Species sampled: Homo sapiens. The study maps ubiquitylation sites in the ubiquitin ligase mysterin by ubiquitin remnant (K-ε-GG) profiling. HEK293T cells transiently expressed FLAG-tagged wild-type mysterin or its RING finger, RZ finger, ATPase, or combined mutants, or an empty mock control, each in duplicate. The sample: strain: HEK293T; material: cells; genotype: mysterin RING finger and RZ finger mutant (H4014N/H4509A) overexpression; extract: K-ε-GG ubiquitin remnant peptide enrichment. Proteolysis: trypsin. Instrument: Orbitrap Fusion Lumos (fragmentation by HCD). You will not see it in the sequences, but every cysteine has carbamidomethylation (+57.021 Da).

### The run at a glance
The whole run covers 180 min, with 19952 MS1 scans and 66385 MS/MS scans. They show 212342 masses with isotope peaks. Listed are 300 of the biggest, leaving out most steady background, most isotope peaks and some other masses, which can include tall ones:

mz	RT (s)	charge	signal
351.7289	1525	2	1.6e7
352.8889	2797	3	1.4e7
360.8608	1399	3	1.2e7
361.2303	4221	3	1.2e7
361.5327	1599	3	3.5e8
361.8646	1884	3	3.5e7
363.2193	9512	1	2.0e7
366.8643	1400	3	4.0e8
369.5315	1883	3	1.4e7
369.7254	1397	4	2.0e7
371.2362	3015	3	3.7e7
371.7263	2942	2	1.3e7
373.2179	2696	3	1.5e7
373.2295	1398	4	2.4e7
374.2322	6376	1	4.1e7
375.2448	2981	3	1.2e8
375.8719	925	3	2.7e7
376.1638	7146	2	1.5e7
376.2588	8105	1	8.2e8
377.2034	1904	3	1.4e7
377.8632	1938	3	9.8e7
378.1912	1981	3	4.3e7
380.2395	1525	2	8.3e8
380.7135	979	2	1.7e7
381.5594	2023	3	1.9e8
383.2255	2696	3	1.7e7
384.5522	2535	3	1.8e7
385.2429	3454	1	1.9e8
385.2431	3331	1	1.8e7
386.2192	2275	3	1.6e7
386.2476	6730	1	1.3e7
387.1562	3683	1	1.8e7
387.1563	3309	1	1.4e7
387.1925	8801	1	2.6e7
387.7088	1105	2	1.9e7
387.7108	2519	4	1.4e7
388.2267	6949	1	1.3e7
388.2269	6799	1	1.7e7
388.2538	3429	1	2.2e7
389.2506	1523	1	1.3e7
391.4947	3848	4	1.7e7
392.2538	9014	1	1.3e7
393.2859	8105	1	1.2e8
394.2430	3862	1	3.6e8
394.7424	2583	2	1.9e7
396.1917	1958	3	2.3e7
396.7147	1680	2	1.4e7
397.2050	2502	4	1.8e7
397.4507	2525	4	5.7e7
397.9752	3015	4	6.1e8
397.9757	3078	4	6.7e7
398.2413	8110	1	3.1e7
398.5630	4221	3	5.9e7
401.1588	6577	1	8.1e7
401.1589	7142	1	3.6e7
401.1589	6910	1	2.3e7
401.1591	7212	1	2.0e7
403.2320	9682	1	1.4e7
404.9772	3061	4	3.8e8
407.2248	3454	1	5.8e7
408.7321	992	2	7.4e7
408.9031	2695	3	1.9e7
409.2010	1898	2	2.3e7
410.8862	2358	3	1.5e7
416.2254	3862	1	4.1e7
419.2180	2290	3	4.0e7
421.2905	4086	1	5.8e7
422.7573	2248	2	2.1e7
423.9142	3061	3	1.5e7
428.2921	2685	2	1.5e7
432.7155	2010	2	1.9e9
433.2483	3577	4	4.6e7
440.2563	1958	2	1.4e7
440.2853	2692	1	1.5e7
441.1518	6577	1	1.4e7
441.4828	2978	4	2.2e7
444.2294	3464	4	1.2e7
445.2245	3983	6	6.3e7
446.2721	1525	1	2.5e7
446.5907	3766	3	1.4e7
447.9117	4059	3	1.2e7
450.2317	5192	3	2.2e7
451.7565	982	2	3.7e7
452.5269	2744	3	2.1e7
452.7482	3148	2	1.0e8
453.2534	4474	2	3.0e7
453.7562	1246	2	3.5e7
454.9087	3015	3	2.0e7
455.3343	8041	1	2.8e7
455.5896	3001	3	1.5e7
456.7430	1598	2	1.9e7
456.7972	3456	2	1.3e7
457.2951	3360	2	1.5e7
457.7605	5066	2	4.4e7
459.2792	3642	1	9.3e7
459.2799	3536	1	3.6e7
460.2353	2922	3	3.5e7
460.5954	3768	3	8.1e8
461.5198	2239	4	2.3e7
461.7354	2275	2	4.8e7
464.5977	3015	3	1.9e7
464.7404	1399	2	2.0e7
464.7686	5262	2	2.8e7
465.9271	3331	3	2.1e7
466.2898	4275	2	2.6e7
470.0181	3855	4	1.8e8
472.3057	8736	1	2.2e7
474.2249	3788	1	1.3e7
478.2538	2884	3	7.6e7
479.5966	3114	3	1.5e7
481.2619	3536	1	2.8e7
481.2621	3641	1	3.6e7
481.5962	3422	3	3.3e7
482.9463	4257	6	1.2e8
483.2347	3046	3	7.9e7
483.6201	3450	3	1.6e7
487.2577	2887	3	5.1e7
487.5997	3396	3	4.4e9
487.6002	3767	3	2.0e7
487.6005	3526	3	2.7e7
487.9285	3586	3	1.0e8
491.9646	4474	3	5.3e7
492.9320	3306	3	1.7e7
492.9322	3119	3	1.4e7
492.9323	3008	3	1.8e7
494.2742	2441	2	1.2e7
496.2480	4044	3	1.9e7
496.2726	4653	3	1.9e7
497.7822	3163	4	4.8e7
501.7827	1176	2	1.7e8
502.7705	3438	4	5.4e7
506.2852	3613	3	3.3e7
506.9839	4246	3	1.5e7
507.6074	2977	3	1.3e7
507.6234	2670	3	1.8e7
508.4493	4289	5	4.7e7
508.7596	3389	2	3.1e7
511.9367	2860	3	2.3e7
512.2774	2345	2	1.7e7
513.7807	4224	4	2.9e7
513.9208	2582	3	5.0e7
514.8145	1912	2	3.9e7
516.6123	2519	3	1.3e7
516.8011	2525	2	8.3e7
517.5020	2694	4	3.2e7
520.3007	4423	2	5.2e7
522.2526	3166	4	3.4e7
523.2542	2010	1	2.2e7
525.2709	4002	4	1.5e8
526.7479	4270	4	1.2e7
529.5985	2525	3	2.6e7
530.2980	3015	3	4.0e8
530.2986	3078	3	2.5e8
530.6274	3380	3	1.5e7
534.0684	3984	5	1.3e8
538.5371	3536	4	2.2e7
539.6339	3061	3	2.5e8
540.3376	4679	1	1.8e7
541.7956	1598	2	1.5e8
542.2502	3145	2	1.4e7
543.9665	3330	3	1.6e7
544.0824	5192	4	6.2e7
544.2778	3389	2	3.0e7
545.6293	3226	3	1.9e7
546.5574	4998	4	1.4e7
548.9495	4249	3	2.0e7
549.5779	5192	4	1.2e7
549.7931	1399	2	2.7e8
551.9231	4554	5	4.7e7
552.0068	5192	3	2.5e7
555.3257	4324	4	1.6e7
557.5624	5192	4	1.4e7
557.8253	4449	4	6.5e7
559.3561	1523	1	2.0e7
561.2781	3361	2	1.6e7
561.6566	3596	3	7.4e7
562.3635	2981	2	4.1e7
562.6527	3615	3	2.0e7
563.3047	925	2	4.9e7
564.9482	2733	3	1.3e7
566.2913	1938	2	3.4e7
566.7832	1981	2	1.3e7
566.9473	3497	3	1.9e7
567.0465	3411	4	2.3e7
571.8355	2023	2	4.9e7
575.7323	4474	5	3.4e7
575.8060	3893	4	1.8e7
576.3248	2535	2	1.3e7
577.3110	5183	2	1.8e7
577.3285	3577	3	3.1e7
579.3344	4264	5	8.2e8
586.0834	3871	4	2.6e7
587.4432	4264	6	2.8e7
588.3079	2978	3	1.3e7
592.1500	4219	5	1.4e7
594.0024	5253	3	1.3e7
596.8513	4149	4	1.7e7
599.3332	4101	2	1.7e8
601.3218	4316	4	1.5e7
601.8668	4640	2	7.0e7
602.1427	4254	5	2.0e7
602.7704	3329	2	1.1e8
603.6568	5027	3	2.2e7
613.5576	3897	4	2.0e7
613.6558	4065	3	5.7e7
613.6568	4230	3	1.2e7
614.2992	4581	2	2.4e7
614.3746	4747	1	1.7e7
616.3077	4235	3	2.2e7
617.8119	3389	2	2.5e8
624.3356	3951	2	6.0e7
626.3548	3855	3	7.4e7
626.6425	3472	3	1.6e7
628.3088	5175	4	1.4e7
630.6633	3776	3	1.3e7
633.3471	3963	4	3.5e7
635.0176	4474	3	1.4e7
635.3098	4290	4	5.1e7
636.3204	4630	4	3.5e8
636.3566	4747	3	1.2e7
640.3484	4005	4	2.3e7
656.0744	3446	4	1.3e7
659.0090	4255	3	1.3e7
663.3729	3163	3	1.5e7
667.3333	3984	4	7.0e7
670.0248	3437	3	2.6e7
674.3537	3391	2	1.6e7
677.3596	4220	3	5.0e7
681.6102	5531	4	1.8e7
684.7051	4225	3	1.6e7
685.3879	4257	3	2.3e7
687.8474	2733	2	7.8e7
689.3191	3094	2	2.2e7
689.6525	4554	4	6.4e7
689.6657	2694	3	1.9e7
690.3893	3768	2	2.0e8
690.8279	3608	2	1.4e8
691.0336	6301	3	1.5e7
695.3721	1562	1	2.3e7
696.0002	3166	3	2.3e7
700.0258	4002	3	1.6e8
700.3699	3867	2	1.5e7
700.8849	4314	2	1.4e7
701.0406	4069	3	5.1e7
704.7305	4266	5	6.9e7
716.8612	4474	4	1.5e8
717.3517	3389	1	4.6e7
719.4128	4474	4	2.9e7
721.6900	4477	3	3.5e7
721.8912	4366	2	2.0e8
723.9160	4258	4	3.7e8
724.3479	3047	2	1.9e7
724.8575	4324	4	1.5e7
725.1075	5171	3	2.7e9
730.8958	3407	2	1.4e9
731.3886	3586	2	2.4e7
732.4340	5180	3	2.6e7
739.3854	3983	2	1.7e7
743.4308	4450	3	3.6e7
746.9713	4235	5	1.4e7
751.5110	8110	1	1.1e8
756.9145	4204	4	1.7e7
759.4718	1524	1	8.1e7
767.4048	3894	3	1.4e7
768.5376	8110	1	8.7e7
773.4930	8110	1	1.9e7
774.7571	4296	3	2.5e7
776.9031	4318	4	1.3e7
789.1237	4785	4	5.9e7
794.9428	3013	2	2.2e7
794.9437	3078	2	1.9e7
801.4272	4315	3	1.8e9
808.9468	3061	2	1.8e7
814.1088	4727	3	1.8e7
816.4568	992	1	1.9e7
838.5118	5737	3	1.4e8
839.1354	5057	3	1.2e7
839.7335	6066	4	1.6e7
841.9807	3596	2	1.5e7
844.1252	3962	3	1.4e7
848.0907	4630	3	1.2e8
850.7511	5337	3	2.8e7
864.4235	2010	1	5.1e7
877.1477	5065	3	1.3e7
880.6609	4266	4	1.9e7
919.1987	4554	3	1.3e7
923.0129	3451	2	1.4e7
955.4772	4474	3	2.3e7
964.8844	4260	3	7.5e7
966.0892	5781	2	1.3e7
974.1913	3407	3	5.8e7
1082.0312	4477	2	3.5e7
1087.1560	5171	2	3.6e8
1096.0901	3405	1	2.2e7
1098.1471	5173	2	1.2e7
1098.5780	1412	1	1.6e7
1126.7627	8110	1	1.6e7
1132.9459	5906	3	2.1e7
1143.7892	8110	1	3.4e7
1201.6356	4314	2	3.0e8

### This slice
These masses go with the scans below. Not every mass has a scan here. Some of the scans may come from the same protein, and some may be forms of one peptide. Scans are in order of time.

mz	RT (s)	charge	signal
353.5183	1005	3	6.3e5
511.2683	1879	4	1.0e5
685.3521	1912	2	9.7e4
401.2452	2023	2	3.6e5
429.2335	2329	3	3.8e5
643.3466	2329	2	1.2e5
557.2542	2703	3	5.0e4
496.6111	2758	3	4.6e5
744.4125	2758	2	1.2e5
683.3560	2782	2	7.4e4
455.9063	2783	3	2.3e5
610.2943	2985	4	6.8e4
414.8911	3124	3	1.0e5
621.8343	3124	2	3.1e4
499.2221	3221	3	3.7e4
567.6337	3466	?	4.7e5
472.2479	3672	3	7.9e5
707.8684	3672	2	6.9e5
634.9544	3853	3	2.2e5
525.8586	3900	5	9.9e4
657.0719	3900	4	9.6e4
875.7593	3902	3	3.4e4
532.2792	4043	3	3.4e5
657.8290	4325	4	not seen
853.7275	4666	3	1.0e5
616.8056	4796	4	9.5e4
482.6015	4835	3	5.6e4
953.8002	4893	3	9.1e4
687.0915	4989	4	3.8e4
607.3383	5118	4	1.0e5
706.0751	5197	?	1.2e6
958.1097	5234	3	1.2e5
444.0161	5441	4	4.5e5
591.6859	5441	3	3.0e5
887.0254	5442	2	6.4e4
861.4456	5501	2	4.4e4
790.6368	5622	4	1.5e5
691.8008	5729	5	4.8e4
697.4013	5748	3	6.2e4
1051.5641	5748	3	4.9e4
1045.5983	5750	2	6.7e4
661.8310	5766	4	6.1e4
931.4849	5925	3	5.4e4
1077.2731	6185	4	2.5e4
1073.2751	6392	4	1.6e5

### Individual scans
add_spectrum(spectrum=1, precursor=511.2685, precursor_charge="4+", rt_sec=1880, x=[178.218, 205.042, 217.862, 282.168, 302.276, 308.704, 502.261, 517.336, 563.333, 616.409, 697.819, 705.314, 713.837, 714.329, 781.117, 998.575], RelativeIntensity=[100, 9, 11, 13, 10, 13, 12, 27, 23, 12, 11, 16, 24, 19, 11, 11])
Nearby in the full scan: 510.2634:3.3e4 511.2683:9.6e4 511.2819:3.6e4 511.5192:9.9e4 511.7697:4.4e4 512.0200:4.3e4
Proposed peptide: K[GG]NQKKPENDDDVEIKK (25%); alternatively KNQK[GG]KPENDDDVEIKK (20%); alternatively KNQKK[GG]PENDDDVEIKK (15%)
Source protein: Zinc transporter ZIP6 (SLC39A6, Q13433), if the peptide is right
Peak labels (first sequence): 517.336 y4; 616.409 y5; 308.704 y5^2+; 713.837 b11^2+; 705.314 b11-NH3^2+

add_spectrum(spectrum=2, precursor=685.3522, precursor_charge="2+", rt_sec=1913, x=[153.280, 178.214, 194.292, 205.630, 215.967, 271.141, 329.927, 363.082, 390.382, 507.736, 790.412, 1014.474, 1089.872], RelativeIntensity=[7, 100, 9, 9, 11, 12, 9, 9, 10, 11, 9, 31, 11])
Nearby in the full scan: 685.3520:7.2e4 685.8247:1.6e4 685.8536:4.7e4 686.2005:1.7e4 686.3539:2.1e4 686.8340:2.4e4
Proposed peptide: LK[GG]PHEAQNYR (60%)
Source protein: Transmembrane protein 163 (TMEM163, Q8TC26), if the peptide is right
Peak labels: 1014.474 y8; 507.736 y8^2+; 790.412 b6

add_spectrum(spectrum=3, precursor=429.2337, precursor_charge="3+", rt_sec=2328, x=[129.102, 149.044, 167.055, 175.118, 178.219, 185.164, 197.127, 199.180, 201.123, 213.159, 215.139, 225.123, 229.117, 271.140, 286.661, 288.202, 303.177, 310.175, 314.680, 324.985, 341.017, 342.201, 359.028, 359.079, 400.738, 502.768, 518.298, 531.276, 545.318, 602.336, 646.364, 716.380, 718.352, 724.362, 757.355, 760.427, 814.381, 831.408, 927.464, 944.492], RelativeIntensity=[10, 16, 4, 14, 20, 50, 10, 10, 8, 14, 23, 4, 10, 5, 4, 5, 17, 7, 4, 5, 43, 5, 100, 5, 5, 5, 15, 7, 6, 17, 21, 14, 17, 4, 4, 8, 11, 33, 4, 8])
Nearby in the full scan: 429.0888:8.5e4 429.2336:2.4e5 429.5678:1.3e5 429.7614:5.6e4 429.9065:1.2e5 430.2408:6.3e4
Proposed peptide: LVEIDNGK[GG]QR (99%)
Source protein: Prelamin-A/C (LMNA, P02545)
Peak labels: 175.118 y1; 303.177 y2; 545.318 y3; 602.336 y4; 716.380 y5; 831.408 y6; 944.492 y7; 213.159 b2; 342.201 b3; 814.381 y6-NH3; 927.464 y7-NH3; 185.164 a2

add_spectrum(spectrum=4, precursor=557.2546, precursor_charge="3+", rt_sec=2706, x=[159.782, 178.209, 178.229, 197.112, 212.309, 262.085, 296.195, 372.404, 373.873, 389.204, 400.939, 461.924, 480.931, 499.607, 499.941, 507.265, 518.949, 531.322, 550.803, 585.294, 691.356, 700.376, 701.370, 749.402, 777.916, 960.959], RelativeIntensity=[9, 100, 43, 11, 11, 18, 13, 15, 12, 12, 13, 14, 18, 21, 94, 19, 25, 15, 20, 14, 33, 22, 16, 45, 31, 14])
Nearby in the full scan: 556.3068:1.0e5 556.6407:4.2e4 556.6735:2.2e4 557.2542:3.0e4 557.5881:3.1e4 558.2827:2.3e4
Proposed peptide: CTVCDK[GG]TCGSVLR (75%)
Source protein: Diacylglycerol kinase delta (DGKD, Q16760), if the peptide is right
Peak labels: 531.322 y5; 691.356 y6; 262.085 b2

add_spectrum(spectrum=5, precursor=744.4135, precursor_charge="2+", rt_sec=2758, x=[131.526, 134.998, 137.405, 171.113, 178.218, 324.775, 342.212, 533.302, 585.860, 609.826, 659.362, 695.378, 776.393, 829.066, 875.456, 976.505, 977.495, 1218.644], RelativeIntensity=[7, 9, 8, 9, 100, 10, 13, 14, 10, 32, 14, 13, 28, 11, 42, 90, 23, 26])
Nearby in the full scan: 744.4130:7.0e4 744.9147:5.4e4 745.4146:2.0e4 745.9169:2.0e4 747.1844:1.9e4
Proposed peptide: VAVK[GG]TVNESASLR (99%)
Source protein: Insulin receptor (INSR, P06213)
Peak labels: 533.302 y5; 776.393 y7; 875.456 y8; 976.505 y9; 1218.644 y10; 609.826 y10^2+; 659.362 y11^2+; 171.113 b2; 342.212 int(VK[GG])

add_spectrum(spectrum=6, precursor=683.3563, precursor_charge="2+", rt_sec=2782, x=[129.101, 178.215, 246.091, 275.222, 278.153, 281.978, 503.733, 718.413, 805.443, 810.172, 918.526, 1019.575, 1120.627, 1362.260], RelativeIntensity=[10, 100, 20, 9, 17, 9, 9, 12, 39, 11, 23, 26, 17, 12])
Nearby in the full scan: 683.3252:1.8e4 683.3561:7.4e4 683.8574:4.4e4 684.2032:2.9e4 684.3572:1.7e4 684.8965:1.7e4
Proposed peptide: MNTTLSSLK[GG]EK (85%); alternatively MNTTLSSLKEK[GG] (10%)
Source protein: Cytosolic phospholipase A2 (PLA2G4A, P47712)
Peak labels (first sequence): 718.413 y5; 805.443 y6; 918.526 y7; 1019.575 y8; 1120.627 y9; 246.091 b2; 129.101 y1-H2O

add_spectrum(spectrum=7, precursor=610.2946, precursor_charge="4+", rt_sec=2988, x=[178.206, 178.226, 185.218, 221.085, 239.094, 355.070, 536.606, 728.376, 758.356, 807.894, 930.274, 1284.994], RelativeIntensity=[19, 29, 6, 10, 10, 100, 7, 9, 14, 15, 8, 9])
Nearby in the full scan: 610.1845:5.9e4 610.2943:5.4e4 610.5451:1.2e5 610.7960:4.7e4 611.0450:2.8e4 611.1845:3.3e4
Proposed peptide: ASAPSPNAQVACDHCLK[GG]EAAVK (50%); alternatively ASAPSPNAQVACDHCLKEAAVK[GG] (10%)
Source protein: E3 ubiquitin/ISG15 ligase TRIM25 (TRIM25, Q14258), if the peptide is right
Peak labels (first sequence): 758.356 y12^2+; 807.894 y13^2+

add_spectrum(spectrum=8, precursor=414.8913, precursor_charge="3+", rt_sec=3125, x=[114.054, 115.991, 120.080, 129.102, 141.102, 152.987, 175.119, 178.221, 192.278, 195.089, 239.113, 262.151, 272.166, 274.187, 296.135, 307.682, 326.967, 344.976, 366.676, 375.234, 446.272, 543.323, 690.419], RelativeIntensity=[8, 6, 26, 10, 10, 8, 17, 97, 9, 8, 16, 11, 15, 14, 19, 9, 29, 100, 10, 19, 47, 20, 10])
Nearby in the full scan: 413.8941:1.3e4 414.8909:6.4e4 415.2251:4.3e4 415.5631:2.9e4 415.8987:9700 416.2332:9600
Proposed peptide: THGIFSGPAISR (99%)
Source protein: Ribose-phosphate pyrophosphokinase 1 (PRPS1, P60891) (or a close relative)
Peak labels: 175.119 y1; 262.151 y2; 375.234 y3; 446.272 y4; 543.323 y5; 272.166 y5^2+; 239.113 b2; 296.135 b3; 120.080 imm. F

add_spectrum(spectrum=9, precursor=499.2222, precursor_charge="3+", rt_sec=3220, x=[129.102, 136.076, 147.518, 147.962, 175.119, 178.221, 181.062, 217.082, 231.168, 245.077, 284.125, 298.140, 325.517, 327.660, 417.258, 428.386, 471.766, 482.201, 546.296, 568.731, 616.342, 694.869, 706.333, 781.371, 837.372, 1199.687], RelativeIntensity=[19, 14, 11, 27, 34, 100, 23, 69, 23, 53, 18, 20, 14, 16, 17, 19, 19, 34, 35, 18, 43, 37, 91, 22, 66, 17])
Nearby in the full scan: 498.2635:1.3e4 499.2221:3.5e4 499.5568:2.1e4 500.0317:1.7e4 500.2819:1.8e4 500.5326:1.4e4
Proposed peptide: DEVDSLMCEK[GG]R (99%)
Source protein: Serine/threonine-protein kinase N2 (PKN2, Q16513)
Peak labels: 175.119 y1; 417.258 y2; 546.296 y3; 706.333 y4; 837.372 y5; 245.077 b2; 217.082 a2

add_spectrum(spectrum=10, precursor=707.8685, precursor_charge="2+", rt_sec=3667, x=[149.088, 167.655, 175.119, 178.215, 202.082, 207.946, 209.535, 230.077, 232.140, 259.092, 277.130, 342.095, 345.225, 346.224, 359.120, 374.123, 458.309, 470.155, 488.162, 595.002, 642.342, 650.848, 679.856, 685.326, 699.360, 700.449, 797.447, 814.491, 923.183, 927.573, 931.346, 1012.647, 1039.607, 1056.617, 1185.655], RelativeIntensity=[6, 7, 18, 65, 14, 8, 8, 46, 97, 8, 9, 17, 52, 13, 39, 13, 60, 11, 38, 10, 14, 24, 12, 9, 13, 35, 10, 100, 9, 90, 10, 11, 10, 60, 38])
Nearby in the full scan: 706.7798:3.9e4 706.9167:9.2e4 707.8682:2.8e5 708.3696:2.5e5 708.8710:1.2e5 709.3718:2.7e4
Proposed peptide: NDEELNK[GG]LLGR (99%)
Source protein: Histone H2A type 1-B/E (H2AC4, P04908) (or a close relative)
Peak labels: 175.119 y1; 232.140 y2; 345.225 y3; 458.309 y4; 700.449 y5; 814.491 y6; 927.573 y7; 1056.617 y8; 1185.655 y9; 650.848 y10^2+; 230.077 b2; 359.120 b3; 488.162 b4; 342.095 b3-NH3; 470.155 b4-H2O; 202.082 a2; 699.360 p-NH3^2+; 259.092 int(EE)

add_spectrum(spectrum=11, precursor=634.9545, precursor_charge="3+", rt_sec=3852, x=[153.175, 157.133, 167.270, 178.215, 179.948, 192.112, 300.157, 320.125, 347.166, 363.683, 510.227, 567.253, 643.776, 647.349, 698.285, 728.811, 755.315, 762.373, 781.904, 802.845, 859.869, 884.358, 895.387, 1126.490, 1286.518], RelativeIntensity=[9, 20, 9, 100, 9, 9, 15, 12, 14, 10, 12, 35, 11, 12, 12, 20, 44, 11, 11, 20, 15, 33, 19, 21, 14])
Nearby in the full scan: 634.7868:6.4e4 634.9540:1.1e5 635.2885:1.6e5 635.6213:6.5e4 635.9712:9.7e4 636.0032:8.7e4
Proposed peptide: IADFGLCK[GG]EGMGYGDR (99%)
Source protein: Serine/threonine-protein kinase N2 (PKN2, Q16513) (or a close relative)
Peak labels: 347.166 y3; 510.227 y4; 567.253 y5; 698.285 y6; 755.315 y7; 884.358 y8; 1126.490 y9; 1286.518 y10; 643.776 y10^2+; 728.811 y12^2+; 859.869 y14^2+; 895.387 y15^2+; 300.157 b3; 157.133 a2; 320.125 int(DFG)

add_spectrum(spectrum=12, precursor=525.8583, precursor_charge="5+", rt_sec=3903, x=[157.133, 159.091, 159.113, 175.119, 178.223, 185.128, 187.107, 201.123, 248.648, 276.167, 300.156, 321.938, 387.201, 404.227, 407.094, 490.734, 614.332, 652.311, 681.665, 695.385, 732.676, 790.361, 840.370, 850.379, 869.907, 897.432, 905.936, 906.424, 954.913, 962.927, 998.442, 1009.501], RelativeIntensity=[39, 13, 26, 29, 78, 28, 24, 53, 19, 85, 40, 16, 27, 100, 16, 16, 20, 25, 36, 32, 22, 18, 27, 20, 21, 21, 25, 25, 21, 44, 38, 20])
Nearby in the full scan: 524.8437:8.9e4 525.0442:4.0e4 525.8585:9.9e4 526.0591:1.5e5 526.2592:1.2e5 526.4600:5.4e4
Proposed peptide: IADLGNACWVHK[GG]HFTEDIQTR (90%)
Source protein: SRSF protein kinase 1 (SRPK1, Q96SB4) (or a close relative)
Peak labels: 175.119 y1; 276.167 y2; 404.227 y3; 1009.501 y8; 905.936 y13^2+; 185.128 b2; 300.156 b3; 387.201 y3-NH3; 614.332 y5-H2O; 897.432 y13-NH3^2+; 157.133 a2; 159.091 imm. W

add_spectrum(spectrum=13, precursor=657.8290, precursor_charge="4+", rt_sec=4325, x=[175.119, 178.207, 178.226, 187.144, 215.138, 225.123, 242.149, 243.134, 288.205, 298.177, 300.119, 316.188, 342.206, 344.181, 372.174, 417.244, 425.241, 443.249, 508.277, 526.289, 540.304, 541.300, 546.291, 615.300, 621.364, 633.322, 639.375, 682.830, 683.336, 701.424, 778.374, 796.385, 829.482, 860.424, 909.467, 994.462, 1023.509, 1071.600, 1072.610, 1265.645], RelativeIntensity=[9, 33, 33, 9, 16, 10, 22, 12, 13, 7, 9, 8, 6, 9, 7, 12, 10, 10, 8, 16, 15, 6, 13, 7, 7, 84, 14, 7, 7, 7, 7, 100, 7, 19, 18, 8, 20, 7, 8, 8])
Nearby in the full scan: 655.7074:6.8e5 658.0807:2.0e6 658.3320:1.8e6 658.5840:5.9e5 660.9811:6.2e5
Proposed peptide: LQTMKEELDFQK[GG]NIYSEELR (98%)
Source protein: Prelamin-A/C (LMNA, P02545)
Peak labels: 175.119 y1; 288.205 y2; 417.244 y3; 546.291 y4; 633.322 y5; 796.385 y6; 909.467 y7; 1023.509 y8; 1265.645 y9; 242.149 b2; 860.424 b7; 615.300 y5-H2O; 778.374 y6-H2O; 225.123 b2-NH3; 215.138 int(EL-CO); 243.134 int(EL); 372.174 int(EEL)

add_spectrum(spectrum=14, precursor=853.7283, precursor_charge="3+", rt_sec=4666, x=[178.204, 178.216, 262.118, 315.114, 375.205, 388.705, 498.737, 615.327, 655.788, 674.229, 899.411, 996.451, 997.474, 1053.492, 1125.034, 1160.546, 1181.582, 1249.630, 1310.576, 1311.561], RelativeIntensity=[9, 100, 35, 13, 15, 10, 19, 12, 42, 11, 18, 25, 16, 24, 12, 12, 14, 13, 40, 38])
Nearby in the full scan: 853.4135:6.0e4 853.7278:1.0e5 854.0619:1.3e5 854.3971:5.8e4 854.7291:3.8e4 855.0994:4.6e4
Proposed peptide: FNLMEK[GG]MLQPCGPPADKPEEN (90%)
Source protein: Splicing factor 3B subunit 5 (SF3B5, Q9BWJ5)
Peak labels: 899.411 y8; 996.451 y9; 498.737 y9^2+; 1053.492 y10; 1310.576 y12; 655.788 y12^2+; 262.118 b2; 375.205 b3; 1249.630 b9; 315.114 int(PCG); 615.327 int(K[GG]MLQ)

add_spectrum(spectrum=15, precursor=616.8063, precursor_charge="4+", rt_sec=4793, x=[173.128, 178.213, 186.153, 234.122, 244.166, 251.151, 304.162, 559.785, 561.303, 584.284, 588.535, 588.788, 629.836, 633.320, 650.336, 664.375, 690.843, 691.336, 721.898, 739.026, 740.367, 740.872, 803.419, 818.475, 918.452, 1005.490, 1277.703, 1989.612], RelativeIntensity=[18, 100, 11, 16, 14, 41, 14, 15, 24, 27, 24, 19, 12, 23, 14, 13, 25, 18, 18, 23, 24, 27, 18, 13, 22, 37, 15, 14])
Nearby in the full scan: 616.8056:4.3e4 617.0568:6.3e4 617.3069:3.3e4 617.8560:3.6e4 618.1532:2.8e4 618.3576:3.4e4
Proposed peptide: no peptide assigned

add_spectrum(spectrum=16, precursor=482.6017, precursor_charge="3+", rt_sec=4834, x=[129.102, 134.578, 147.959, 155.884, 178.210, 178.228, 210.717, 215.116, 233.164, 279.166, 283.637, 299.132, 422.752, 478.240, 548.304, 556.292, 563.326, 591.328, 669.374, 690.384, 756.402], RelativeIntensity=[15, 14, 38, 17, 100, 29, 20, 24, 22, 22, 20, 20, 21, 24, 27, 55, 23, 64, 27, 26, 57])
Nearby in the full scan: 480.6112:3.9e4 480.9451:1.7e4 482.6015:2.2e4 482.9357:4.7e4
Proposed peptide: RSYALVSLSFFR (90%)
Source protein: Insulin receptor (INSR, P06213)
Peak labels: 556.292 y4; 669.374 y5; 756.402 y6; 478.240 b4; 591.328 b5; 690.384 b6

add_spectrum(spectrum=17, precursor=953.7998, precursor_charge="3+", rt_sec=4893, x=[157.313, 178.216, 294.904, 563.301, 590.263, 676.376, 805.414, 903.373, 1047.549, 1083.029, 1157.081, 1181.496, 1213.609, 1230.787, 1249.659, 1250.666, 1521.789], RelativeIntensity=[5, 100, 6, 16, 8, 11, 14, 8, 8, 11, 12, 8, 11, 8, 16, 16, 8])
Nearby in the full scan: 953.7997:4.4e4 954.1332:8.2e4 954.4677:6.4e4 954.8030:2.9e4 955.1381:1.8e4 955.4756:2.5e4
Proposed peptide: EAFSLFDK[GG]DGDGTITTK[GG]ELGTVMR (35%)
Source protein: Calmodulin-1 (CALM1, P0DP23), if the peptide is right
Peak labels: 563.301 y5; 676.376 y6; 805.414 y7; 1047.549 y8; 1249.659 y10; 1083.029 y18^2+; 1250.666 y10 13C

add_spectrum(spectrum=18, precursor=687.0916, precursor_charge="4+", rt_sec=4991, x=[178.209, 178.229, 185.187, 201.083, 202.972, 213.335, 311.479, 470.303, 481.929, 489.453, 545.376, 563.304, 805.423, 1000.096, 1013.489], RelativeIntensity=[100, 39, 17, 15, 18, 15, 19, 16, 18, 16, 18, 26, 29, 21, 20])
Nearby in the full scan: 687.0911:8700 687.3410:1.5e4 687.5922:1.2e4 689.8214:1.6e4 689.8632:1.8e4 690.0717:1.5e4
Proposed peptide: EAFSLFDKDGDGTITTK[GG]ELGTVMR (35%); alternatively EAFSLFDK[GG]DGDGTITTKELGTVMR (25%)
Source protein: Calmodulin-1 (CALM1, P0DP23), if the peptide is right
Peak labels (first sequence): 563.304 y5; 805.423 y7; 201.083 b2

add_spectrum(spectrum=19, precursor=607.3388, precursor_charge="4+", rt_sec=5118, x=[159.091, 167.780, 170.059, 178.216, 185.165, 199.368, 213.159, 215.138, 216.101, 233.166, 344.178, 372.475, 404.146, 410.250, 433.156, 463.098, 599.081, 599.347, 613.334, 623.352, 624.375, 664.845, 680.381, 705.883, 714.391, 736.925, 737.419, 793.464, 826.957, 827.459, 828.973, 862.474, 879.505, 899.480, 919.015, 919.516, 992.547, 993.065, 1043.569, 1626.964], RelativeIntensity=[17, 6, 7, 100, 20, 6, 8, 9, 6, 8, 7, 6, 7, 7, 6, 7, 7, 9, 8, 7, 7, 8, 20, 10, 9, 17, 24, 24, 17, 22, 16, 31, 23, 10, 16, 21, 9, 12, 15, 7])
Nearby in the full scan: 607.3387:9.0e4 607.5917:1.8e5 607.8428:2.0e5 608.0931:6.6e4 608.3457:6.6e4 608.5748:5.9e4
Proposed peptide: VLETFLAK[GG]SRPELLEYYIK (55%); alternatively VLETFLAKSRPELLEYYIK[GG] (30%)
Source protein: E3 ubiquitin/ISG15 ligase TRIM25 (TRIM25, Q14258)
Peak labels (first sequence): 705.883 y11^2+; 826.957 y12^2+; 862.474 y13^2+; 919.015 y14^2+; 992.547 y15^2+; 213.159 b2; 185.165 a2; 827.459 y12^2+ 13C; 919.516 y14^2+ 13C

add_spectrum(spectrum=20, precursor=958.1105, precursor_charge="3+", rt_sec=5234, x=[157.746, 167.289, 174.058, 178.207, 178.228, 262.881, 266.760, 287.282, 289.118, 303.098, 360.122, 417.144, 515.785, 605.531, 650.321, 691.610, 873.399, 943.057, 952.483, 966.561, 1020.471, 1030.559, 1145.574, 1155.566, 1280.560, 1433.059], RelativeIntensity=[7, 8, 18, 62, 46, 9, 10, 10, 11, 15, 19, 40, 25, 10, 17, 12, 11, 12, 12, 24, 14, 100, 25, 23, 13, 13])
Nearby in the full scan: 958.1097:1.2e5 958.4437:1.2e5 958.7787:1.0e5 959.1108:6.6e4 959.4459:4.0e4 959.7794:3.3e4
Proposed peptide: [Acetyl]-MEGGFGSDFGGSGSGK[GG]LDPGLIM[Oxidation]EQVK (90%)
Source protein: Mitochondrial import inner membrane translocase subunit Tim13 (TIMM13, Q9Y5L4)
Peak labels: 650.321 y5; 1030.559 y9; 515.785 y9^2+; 1145.574 y10; 174.058 b1; 303.098 b2; 360.122 b3; 417.144 b4; 966.561 y9-CH4SO

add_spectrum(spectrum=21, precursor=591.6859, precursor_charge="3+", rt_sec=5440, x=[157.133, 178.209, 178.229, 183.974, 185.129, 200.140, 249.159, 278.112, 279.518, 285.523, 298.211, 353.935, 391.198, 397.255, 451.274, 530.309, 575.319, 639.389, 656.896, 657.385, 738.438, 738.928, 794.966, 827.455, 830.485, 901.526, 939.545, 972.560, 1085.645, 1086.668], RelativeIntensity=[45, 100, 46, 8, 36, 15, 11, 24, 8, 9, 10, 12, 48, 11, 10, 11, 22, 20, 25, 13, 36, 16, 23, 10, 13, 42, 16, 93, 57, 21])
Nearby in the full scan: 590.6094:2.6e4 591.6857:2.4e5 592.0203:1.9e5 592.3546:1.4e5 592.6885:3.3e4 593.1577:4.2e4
Proposed peptide: LALYNLLAYVK[GG]HLK (98%)
Source protein: Interferon-induced protein with tetratricopeptide repeats 5 (IFIT5, Q13325)
Peak labels: 397.255 y3; 639.389 y4; 901.526 y6; 451.274 y6^2+; 972.560 y7; 1085.645 y8; 656.896 y10^2+; 794.966 y12^2+; 530.309 y12^3+; 830.485 y13^2+; 185.129 b2; 298.211 b3; 575.319 b5; 157.133 a2; 278.112 int(YN); 391.198 int(LYN)

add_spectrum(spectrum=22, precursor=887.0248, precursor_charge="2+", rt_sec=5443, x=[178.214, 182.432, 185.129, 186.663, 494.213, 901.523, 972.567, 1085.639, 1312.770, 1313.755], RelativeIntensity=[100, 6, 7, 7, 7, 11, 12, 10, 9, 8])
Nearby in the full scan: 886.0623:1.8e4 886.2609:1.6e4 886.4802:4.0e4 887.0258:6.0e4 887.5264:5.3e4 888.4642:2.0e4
Same neutral mass as scan 21, at another charge and at about the same time. Recurring here: scan 21's b2, y6, y7 and y8.
Proposed peptide: LALYNLLAYVK[GG]HLK (85%)
Source protein: Interferon-induced protein with tetratricopeptide repeats 5 (IFIT5, Q13325)
Peak labels: 901.523 y6; 972.567 y7; 1085.639 y8; 1312.770 y10; 185.129 b2

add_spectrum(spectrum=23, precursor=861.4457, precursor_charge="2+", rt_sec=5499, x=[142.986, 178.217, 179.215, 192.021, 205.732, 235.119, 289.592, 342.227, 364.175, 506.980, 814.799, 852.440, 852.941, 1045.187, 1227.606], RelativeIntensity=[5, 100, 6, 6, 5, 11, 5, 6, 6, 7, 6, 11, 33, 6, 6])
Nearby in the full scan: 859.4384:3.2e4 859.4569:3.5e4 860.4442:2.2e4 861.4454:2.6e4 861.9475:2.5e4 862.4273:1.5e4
Proposed peptide: HPFLVNLFACFQTK (60%)
Source protein: Serine/threonine-protein kinase N2 (PKN2, Q16513), if the peptide is right
Peak labels: 1227.606 y10; 235.119 b2; 364.175 b3-H2O; 852.440 p-H2O^2+; 852.941 p-NH3^2+

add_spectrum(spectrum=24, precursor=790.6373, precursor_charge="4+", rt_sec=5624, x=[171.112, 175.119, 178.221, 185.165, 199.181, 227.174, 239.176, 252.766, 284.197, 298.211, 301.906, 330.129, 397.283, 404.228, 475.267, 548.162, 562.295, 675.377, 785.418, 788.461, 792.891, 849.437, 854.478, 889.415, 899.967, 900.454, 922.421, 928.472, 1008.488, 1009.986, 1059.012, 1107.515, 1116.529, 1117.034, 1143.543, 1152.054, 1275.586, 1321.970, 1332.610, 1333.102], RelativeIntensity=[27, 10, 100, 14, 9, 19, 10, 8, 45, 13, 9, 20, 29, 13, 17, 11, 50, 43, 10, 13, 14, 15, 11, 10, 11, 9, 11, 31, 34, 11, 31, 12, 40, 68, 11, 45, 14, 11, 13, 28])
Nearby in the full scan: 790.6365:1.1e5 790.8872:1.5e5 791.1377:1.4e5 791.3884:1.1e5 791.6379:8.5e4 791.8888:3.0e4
Proposed peptide: VAILVDDMADTCGTICHAADK[GG]LLSAGATR (99%)
Source protein: Ribose-phosphate pyrophosphokinase 1 (PRPS1, P60891)
Peak labels: 175.119 y1; 404.228 y4; 475.267 y5; 562.295 y6; 675.377 y7; 788.461 y8; 792.891 y14^2+; 849.437 y15^2+; 899.967 y16^2+; 1008.488 y18^2+; 1059.012 y19^2+; 1116.529 y20^2+; 1152.054 y21^2+; 1332.610 y24^2+; 171.112 b2; 284.197 b3; 397.283 b4; 928.472 b9; 1107.515 y20-H2O^2+; 1143.543 y21-NH3^2+; 199.181 int(IL-CO); 227.174 int(IL); 298.211 int(AIL); 330.129 int(VDD); 1117.034 y20^2+ 13C; 1333.102 y24^2+ 13C

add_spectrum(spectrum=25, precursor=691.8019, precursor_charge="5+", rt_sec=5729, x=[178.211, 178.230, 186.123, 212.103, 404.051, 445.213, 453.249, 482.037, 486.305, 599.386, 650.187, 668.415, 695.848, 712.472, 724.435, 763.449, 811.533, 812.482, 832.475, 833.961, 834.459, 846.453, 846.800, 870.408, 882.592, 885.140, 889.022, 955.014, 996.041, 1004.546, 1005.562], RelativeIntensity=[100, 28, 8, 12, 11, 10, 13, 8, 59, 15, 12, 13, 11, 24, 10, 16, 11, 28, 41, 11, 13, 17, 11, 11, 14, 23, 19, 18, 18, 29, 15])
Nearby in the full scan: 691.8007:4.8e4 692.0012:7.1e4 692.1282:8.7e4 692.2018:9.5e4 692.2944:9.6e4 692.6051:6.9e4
Proposed peptide: NDEELNKLLGRVTIAQGGVLPNIQAVLLPK[GG]K (85%); alternatively NDEELNKLLGRVTIAQGGVLPNIQAVLLPKK[GG] (5%)
Source protein: Histone H2A type 1-B/E (H2AC4, P04908) (or a close relative)
Peak labels (first sequence): 486.305 y3; 599.386 y4; 712.472 y5; 811.533 y6; 833.961 b15^2+; 955.014 b18^2+; 1004.546 b19^2+; 996.041 b19-NH3^2+; 453.249 int(PNIQ); 834.459 b15^2+ 13C

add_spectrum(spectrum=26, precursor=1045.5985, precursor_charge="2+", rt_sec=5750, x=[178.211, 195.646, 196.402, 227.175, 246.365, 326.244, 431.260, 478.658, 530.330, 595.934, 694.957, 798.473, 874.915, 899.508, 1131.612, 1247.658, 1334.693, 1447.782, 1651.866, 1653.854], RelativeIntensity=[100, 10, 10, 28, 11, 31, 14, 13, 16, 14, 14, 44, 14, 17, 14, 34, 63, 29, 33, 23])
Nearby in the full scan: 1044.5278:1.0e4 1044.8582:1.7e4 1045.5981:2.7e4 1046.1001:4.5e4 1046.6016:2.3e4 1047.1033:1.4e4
Proposed peptide: LIVIGFISGYQTPTGLSPVK (90%)
Source protein: Prostaglandin reductase 3 (PTGR3, Q8N4Q0)
Peak labels: 798.473 y8; 899.508 y9; 1247.658 y12; 1334.693 y13; 1447.782 y14; 1651.866 y16; 227.175 b2; 326.244 b3

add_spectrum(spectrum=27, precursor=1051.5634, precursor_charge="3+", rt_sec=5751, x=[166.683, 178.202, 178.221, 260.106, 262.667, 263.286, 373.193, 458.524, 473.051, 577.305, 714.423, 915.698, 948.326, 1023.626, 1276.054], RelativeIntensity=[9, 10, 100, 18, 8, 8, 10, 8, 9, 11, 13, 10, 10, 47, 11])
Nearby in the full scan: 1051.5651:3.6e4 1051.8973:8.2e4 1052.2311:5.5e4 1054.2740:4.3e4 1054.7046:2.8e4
Proposed peptide: MQILQAVQTNELAFDNAK[GG]PVISPLELR (60%)
Source protein: Serine/threonine-protein kinase N2 (PKN2, Q16513), if the peptide is right
Peak labels: 714.423 y6; 1023.626 y9; 260.106 b2; 373.193 b3

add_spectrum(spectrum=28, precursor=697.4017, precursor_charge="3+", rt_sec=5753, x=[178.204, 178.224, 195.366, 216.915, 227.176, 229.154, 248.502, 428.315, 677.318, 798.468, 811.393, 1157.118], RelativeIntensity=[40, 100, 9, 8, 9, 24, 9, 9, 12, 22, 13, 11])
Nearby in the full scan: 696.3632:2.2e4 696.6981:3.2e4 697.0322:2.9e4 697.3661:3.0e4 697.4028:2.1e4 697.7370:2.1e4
Proposed peptide: LIVIGFISGYQTPTGLSPVK (60%)
Source protein: Prostaglandin reductase 3 (PTGR3, Q8N4Q0), if the peptide is right
Peak labels: 798.468 y8; 227.176 b2; 229.154 y2-NH3

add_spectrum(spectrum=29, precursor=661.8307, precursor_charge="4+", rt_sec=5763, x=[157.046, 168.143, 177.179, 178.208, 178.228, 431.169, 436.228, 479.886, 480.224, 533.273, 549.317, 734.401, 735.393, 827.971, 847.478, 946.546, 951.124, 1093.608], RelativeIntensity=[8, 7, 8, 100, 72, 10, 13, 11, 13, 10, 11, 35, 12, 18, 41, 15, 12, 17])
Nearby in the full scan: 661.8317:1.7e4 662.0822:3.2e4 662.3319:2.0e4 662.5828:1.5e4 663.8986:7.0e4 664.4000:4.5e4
Proposed peptide: NPDMEKDCPTIIHFVLANINFR (90%)
Source protein: Cytosolic phospholipase A2 (PLA2G4A, P47712)
Peak labels: 436.228 y3; 549.317 y4; 734.401 y6; 847.478 y7; 946.546 y8; 1093.608 y9; 827.971 y14^2+

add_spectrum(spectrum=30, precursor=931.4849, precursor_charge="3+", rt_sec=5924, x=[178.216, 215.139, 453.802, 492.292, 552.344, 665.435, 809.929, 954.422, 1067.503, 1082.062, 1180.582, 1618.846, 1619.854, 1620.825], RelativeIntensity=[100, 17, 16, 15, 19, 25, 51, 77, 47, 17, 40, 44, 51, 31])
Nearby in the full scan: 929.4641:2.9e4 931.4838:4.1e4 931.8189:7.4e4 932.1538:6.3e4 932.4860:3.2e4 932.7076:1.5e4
Proposed peptide: IEQEFLTEALPVK[GG]LIGMNCTLMK (60%)
Source protein: Ribonucleoside-diphosphate reductase subunit M2 (RRM2, P31350), if the peptide is right
Peak labels: 492.292 y4; 954.422 y8; 1067.503 y9; 1180.582 y10; 1618.846 y13; 809.929 y13^2+; 215.139 a2; 665.435 int(PVK[GG]LI); 1619.854 y13 13C

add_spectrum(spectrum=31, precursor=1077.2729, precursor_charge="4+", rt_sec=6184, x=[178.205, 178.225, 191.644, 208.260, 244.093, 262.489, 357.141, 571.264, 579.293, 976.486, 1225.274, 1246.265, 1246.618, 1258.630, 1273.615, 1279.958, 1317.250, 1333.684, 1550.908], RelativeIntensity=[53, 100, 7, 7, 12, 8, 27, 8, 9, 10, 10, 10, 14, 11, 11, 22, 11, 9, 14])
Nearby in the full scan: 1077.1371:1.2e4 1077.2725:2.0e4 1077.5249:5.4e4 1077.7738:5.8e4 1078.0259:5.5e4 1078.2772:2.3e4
Proposed peptide: [Acetyl]-ADQLTEEQIAEFKEAFSLFDK[GG]DGDGTITTKELGTVM[Oxidation]R (30%); alternatively [Acetyl]-ADQLTEEQIAEFKEAFSLFDKDGDGTITTK[GG]ELGTVM[Oxidation]R (15%); alternatively [Acetyl]-ADQLTEEQIAEFK[GG]EAFSLFDKDGDGTITTKELGTVM[Oxidation]R (10%)
Source protein: Calmodulin-1 (CALM1, P0DP23), if the peptide is right
Peak labels (first sequence): 579.293 y5; 976.486 y17^2+; 357.141 b3; 571.264 b5

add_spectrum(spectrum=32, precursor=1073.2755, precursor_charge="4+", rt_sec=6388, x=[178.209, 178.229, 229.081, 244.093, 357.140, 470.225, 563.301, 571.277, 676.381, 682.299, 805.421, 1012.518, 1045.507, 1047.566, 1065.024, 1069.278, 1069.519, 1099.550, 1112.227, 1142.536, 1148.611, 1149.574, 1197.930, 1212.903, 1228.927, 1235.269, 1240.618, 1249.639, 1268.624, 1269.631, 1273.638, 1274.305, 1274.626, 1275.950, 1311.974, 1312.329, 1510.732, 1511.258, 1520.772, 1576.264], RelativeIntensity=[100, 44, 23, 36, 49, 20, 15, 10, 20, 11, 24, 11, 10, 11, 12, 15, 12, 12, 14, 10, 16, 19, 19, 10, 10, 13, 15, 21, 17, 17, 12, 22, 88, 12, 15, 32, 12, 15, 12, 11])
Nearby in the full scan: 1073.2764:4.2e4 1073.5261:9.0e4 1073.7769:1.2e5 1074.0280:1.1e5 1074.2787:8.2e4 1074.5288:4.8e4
Proposed peptide: [Acetyl]-ADQLTEEQIAEFKEAFSLFDKDGDGTITTK[GG]ELGTVMR (90%)
Source protein: Calmodulin-1 (CALM1, P0DP23)
Peak labels: 563.301 y5; 676.381 y6; 805.421 y7; 1047.566 y8; 1148.611 y9; 1249.639 y10; 1099.550 y19^2+; 1510.732 y26^2+; 1240.618 y32^3+; 1274.305 y33^3+; 1311.974 y34^3+; 229.081 b2; 357.140 b3; 470.225 b4; 571.277 b5; 682.299 b6-H2O

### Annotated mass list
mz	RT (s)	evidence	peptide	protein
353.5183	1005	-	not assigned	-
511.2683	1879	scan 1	K[GG]NQKKPENDDDVEIKK (only a guess)	SLC39A6, if the peptide is right
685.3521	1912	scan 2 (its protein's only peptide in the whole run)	LK[GG]PHEAQNYR (uncertain)	TMEM163, if the peptide is right (rests on one peptide)
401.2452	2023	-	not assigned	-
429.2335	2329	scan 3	LVEIDNGK[GG]QR	LMNA
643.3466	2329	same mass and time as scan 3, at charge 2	LVEIDNGK[GG]QR	LMNA
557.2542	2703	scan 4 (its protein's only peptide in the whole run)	CTVCDK[GG]TCGSVLR (uncertain)	DGKD, if the peptide is right (rests on one peptide)
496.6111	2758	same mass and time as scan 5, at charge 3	VAVK[GG]TVNESASLR	INSR
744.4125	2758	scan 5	VAVK[GG]TVNESASLR	INSR
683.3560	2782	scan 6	MNTTLSSLK[GG]EK (site uncertain)	PLA2G4A
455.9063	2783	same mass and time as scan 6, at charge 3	MNTTLSSLK[GG]EK (site uncertain)	PLA2G4A
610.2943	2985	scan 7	ASAPSPNAQVACDHCLK[GG]EAAVK (uncertain)	TRIM25, if the peptide is right
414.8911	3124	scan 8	THGIFSGPAISR	PRPS1 (or a close relative)
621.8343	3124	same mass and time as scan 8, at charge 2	THGIFSGPAISR	PRPS1 (or a close relative)
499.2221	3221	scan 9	DEVDSLMCEK[GG]R	PKN2
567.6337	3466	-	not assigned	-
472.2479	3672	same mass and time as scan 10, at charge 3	NDEELNK[GG]LLGR	H2AC4 (or a close relative)
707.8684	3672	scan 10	NDEELNK[GG]LLGR	H2AC4 (or a close relative)
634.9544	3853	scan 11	IADFGLCK[GG]EGMGYGDR	PKN2 (or a close relative)
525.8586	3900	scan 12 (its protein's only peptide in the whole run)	IADLGNACWVHK[GG]HFTEDIQTR	SRPK1 (or a close relative) (rests on one peptide)
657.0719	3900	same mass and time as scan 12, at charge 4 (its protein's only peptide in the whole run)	IADLGNACWVHK[GG]HFTEDIQTR	SRPK1 (or a close relative) (rests on one peptide)
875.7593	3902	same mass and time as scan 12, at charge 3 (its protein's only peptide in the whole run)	IADLGNACWVHK[GG]HFTEDIQTR	SRPK1 (or a close relative) (rests on one peptide)
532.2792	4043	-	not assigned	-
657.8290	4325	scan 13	LQTMKEELDFQK[GG]NIYSEELR	LMNA
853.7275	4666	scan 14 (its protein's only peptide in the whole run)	FNLMEK[GG]MLQPCGPPADKPEEN	SF3B5 (rests on one peptide)
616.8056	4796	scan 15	not assigned	-
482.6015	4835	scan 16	RSYALVSLSFFR	INSR
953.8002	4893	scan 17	EAFSLFDK[GG]DGDGTITTK[GG]ELGTVMR (only a guess)	CALM1, if the peptide is right
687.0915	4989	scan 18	EAFSLFDKDGDGTITTK[GG]ELGTVMR (only a guess)	CALM1, if the peptide is right
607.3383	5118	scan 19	VLETFLAK[GG]SRPELLEYYIK (site uncertain)	TRIM25
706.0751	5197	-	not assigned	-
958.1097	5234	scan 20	[Acetyl]-MEGGFGSDFGGSGSGK[GG]LDPGLIM[Oxidation]EQVK	TIMM13
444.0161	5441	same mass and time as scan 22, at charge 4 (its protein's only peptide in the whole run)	LALYNLLAYVK[GG]HLK	IFIT5 (rests on one peptide)
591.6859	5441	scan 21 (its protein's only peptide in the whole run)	LALYNLLAYVK[GG]HLK	IFIT5 (rests on one peptide)
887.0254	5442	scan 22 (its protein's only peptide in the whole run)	LALYNLLAYVK[GG]HLK	IFIT5 (rests on one peptide)
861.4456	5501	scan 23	HPFLVNLFACFQTK (uncertain)	PKN2, if the peptide is right
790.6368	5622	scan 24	VAILVDDMADTCGTICHAADK[GG]LLSAGATR	PRPS1
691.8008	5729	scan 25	NDEELNKLLGRVTIAQGGVLPNIQAVLLPK[GG]K (site uncertain)	H2AC4 (or a close relative)
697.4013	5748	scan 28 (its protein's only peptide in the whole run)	LIVIGFISGYQTPTGLSPVK (uncertain)	PTGR3, if the peptide is right (rests on one peptide)
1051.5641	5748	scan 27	MQILQAVQTNELAFDNAK[GG]PVISPLELR (uncertain)	PKN2, if the peptide is right
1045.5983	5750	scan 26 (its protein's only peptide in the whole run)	LIVIGFISGYQTPTGLSPVK	PTGR3 (rests on one peptide)
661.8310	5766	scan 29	NPDMEKDCPTIIHFVLANINFR	PLA2G4A
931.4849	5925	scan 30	IEQEFLTEALPVK[GG]LIGMNCTLMK (uncertain)	RRM2, if the peptide is right
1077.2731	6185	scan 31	[Acetyl]-ADQLTEEQIAEFKEAFSLFDK[GG]DGDGTITTKELGTVM[Oxidation]R (only a guess)	CALM1, if the peptide is right
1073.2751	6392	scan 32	[Acetyl]-ADQLTEEQIAEFKEAFSLFDKDGDGTITTK[GG]ELGTVMR	CALM1

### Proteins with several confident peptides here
- Scans 3 and 13: 2 peptides of Prelamin-A/C (LMNA, P02545). These scans cover residues 197-216 and 226-235 of its 664 residues.
- Scans 5 and 16: 2 peptides of Insulin receptor (INSR, P06213). These scans cover residues 399-410 and 1054-1066 of its 1382 residues.
- Scans 6 and 29: 2 peptides of Cytosolic phospholipase A2 (PLA2G4A, P47712). These scans cover residues 308-318 and 627-648 of its 749 residues.
- Scans 8 and 24: 2 peptides of Ribose-phosphate pyrophosphokinase 1 (PRPS1, P60891). These scans cover residues 215-243 and 249-260 of its 318 residues. 1 of the peptides could also come from a close relative.
- Scans 9 and 11: 2 peptides of Serine/threonine-protein kinase N2 (PKN2, Q16513). These scans cover residues 697-707 and 798-813 of its 984 residues. 1 of the peptides could also come from a close relative. Scans 23 and 27 may belong here too.
- Scans 10 and 25: 2 peptides of Histone H2A type 1-B/E (H2AC4, P04908). These scans cover residues 90-120 of its 130 residues. Each could also come from a close relative.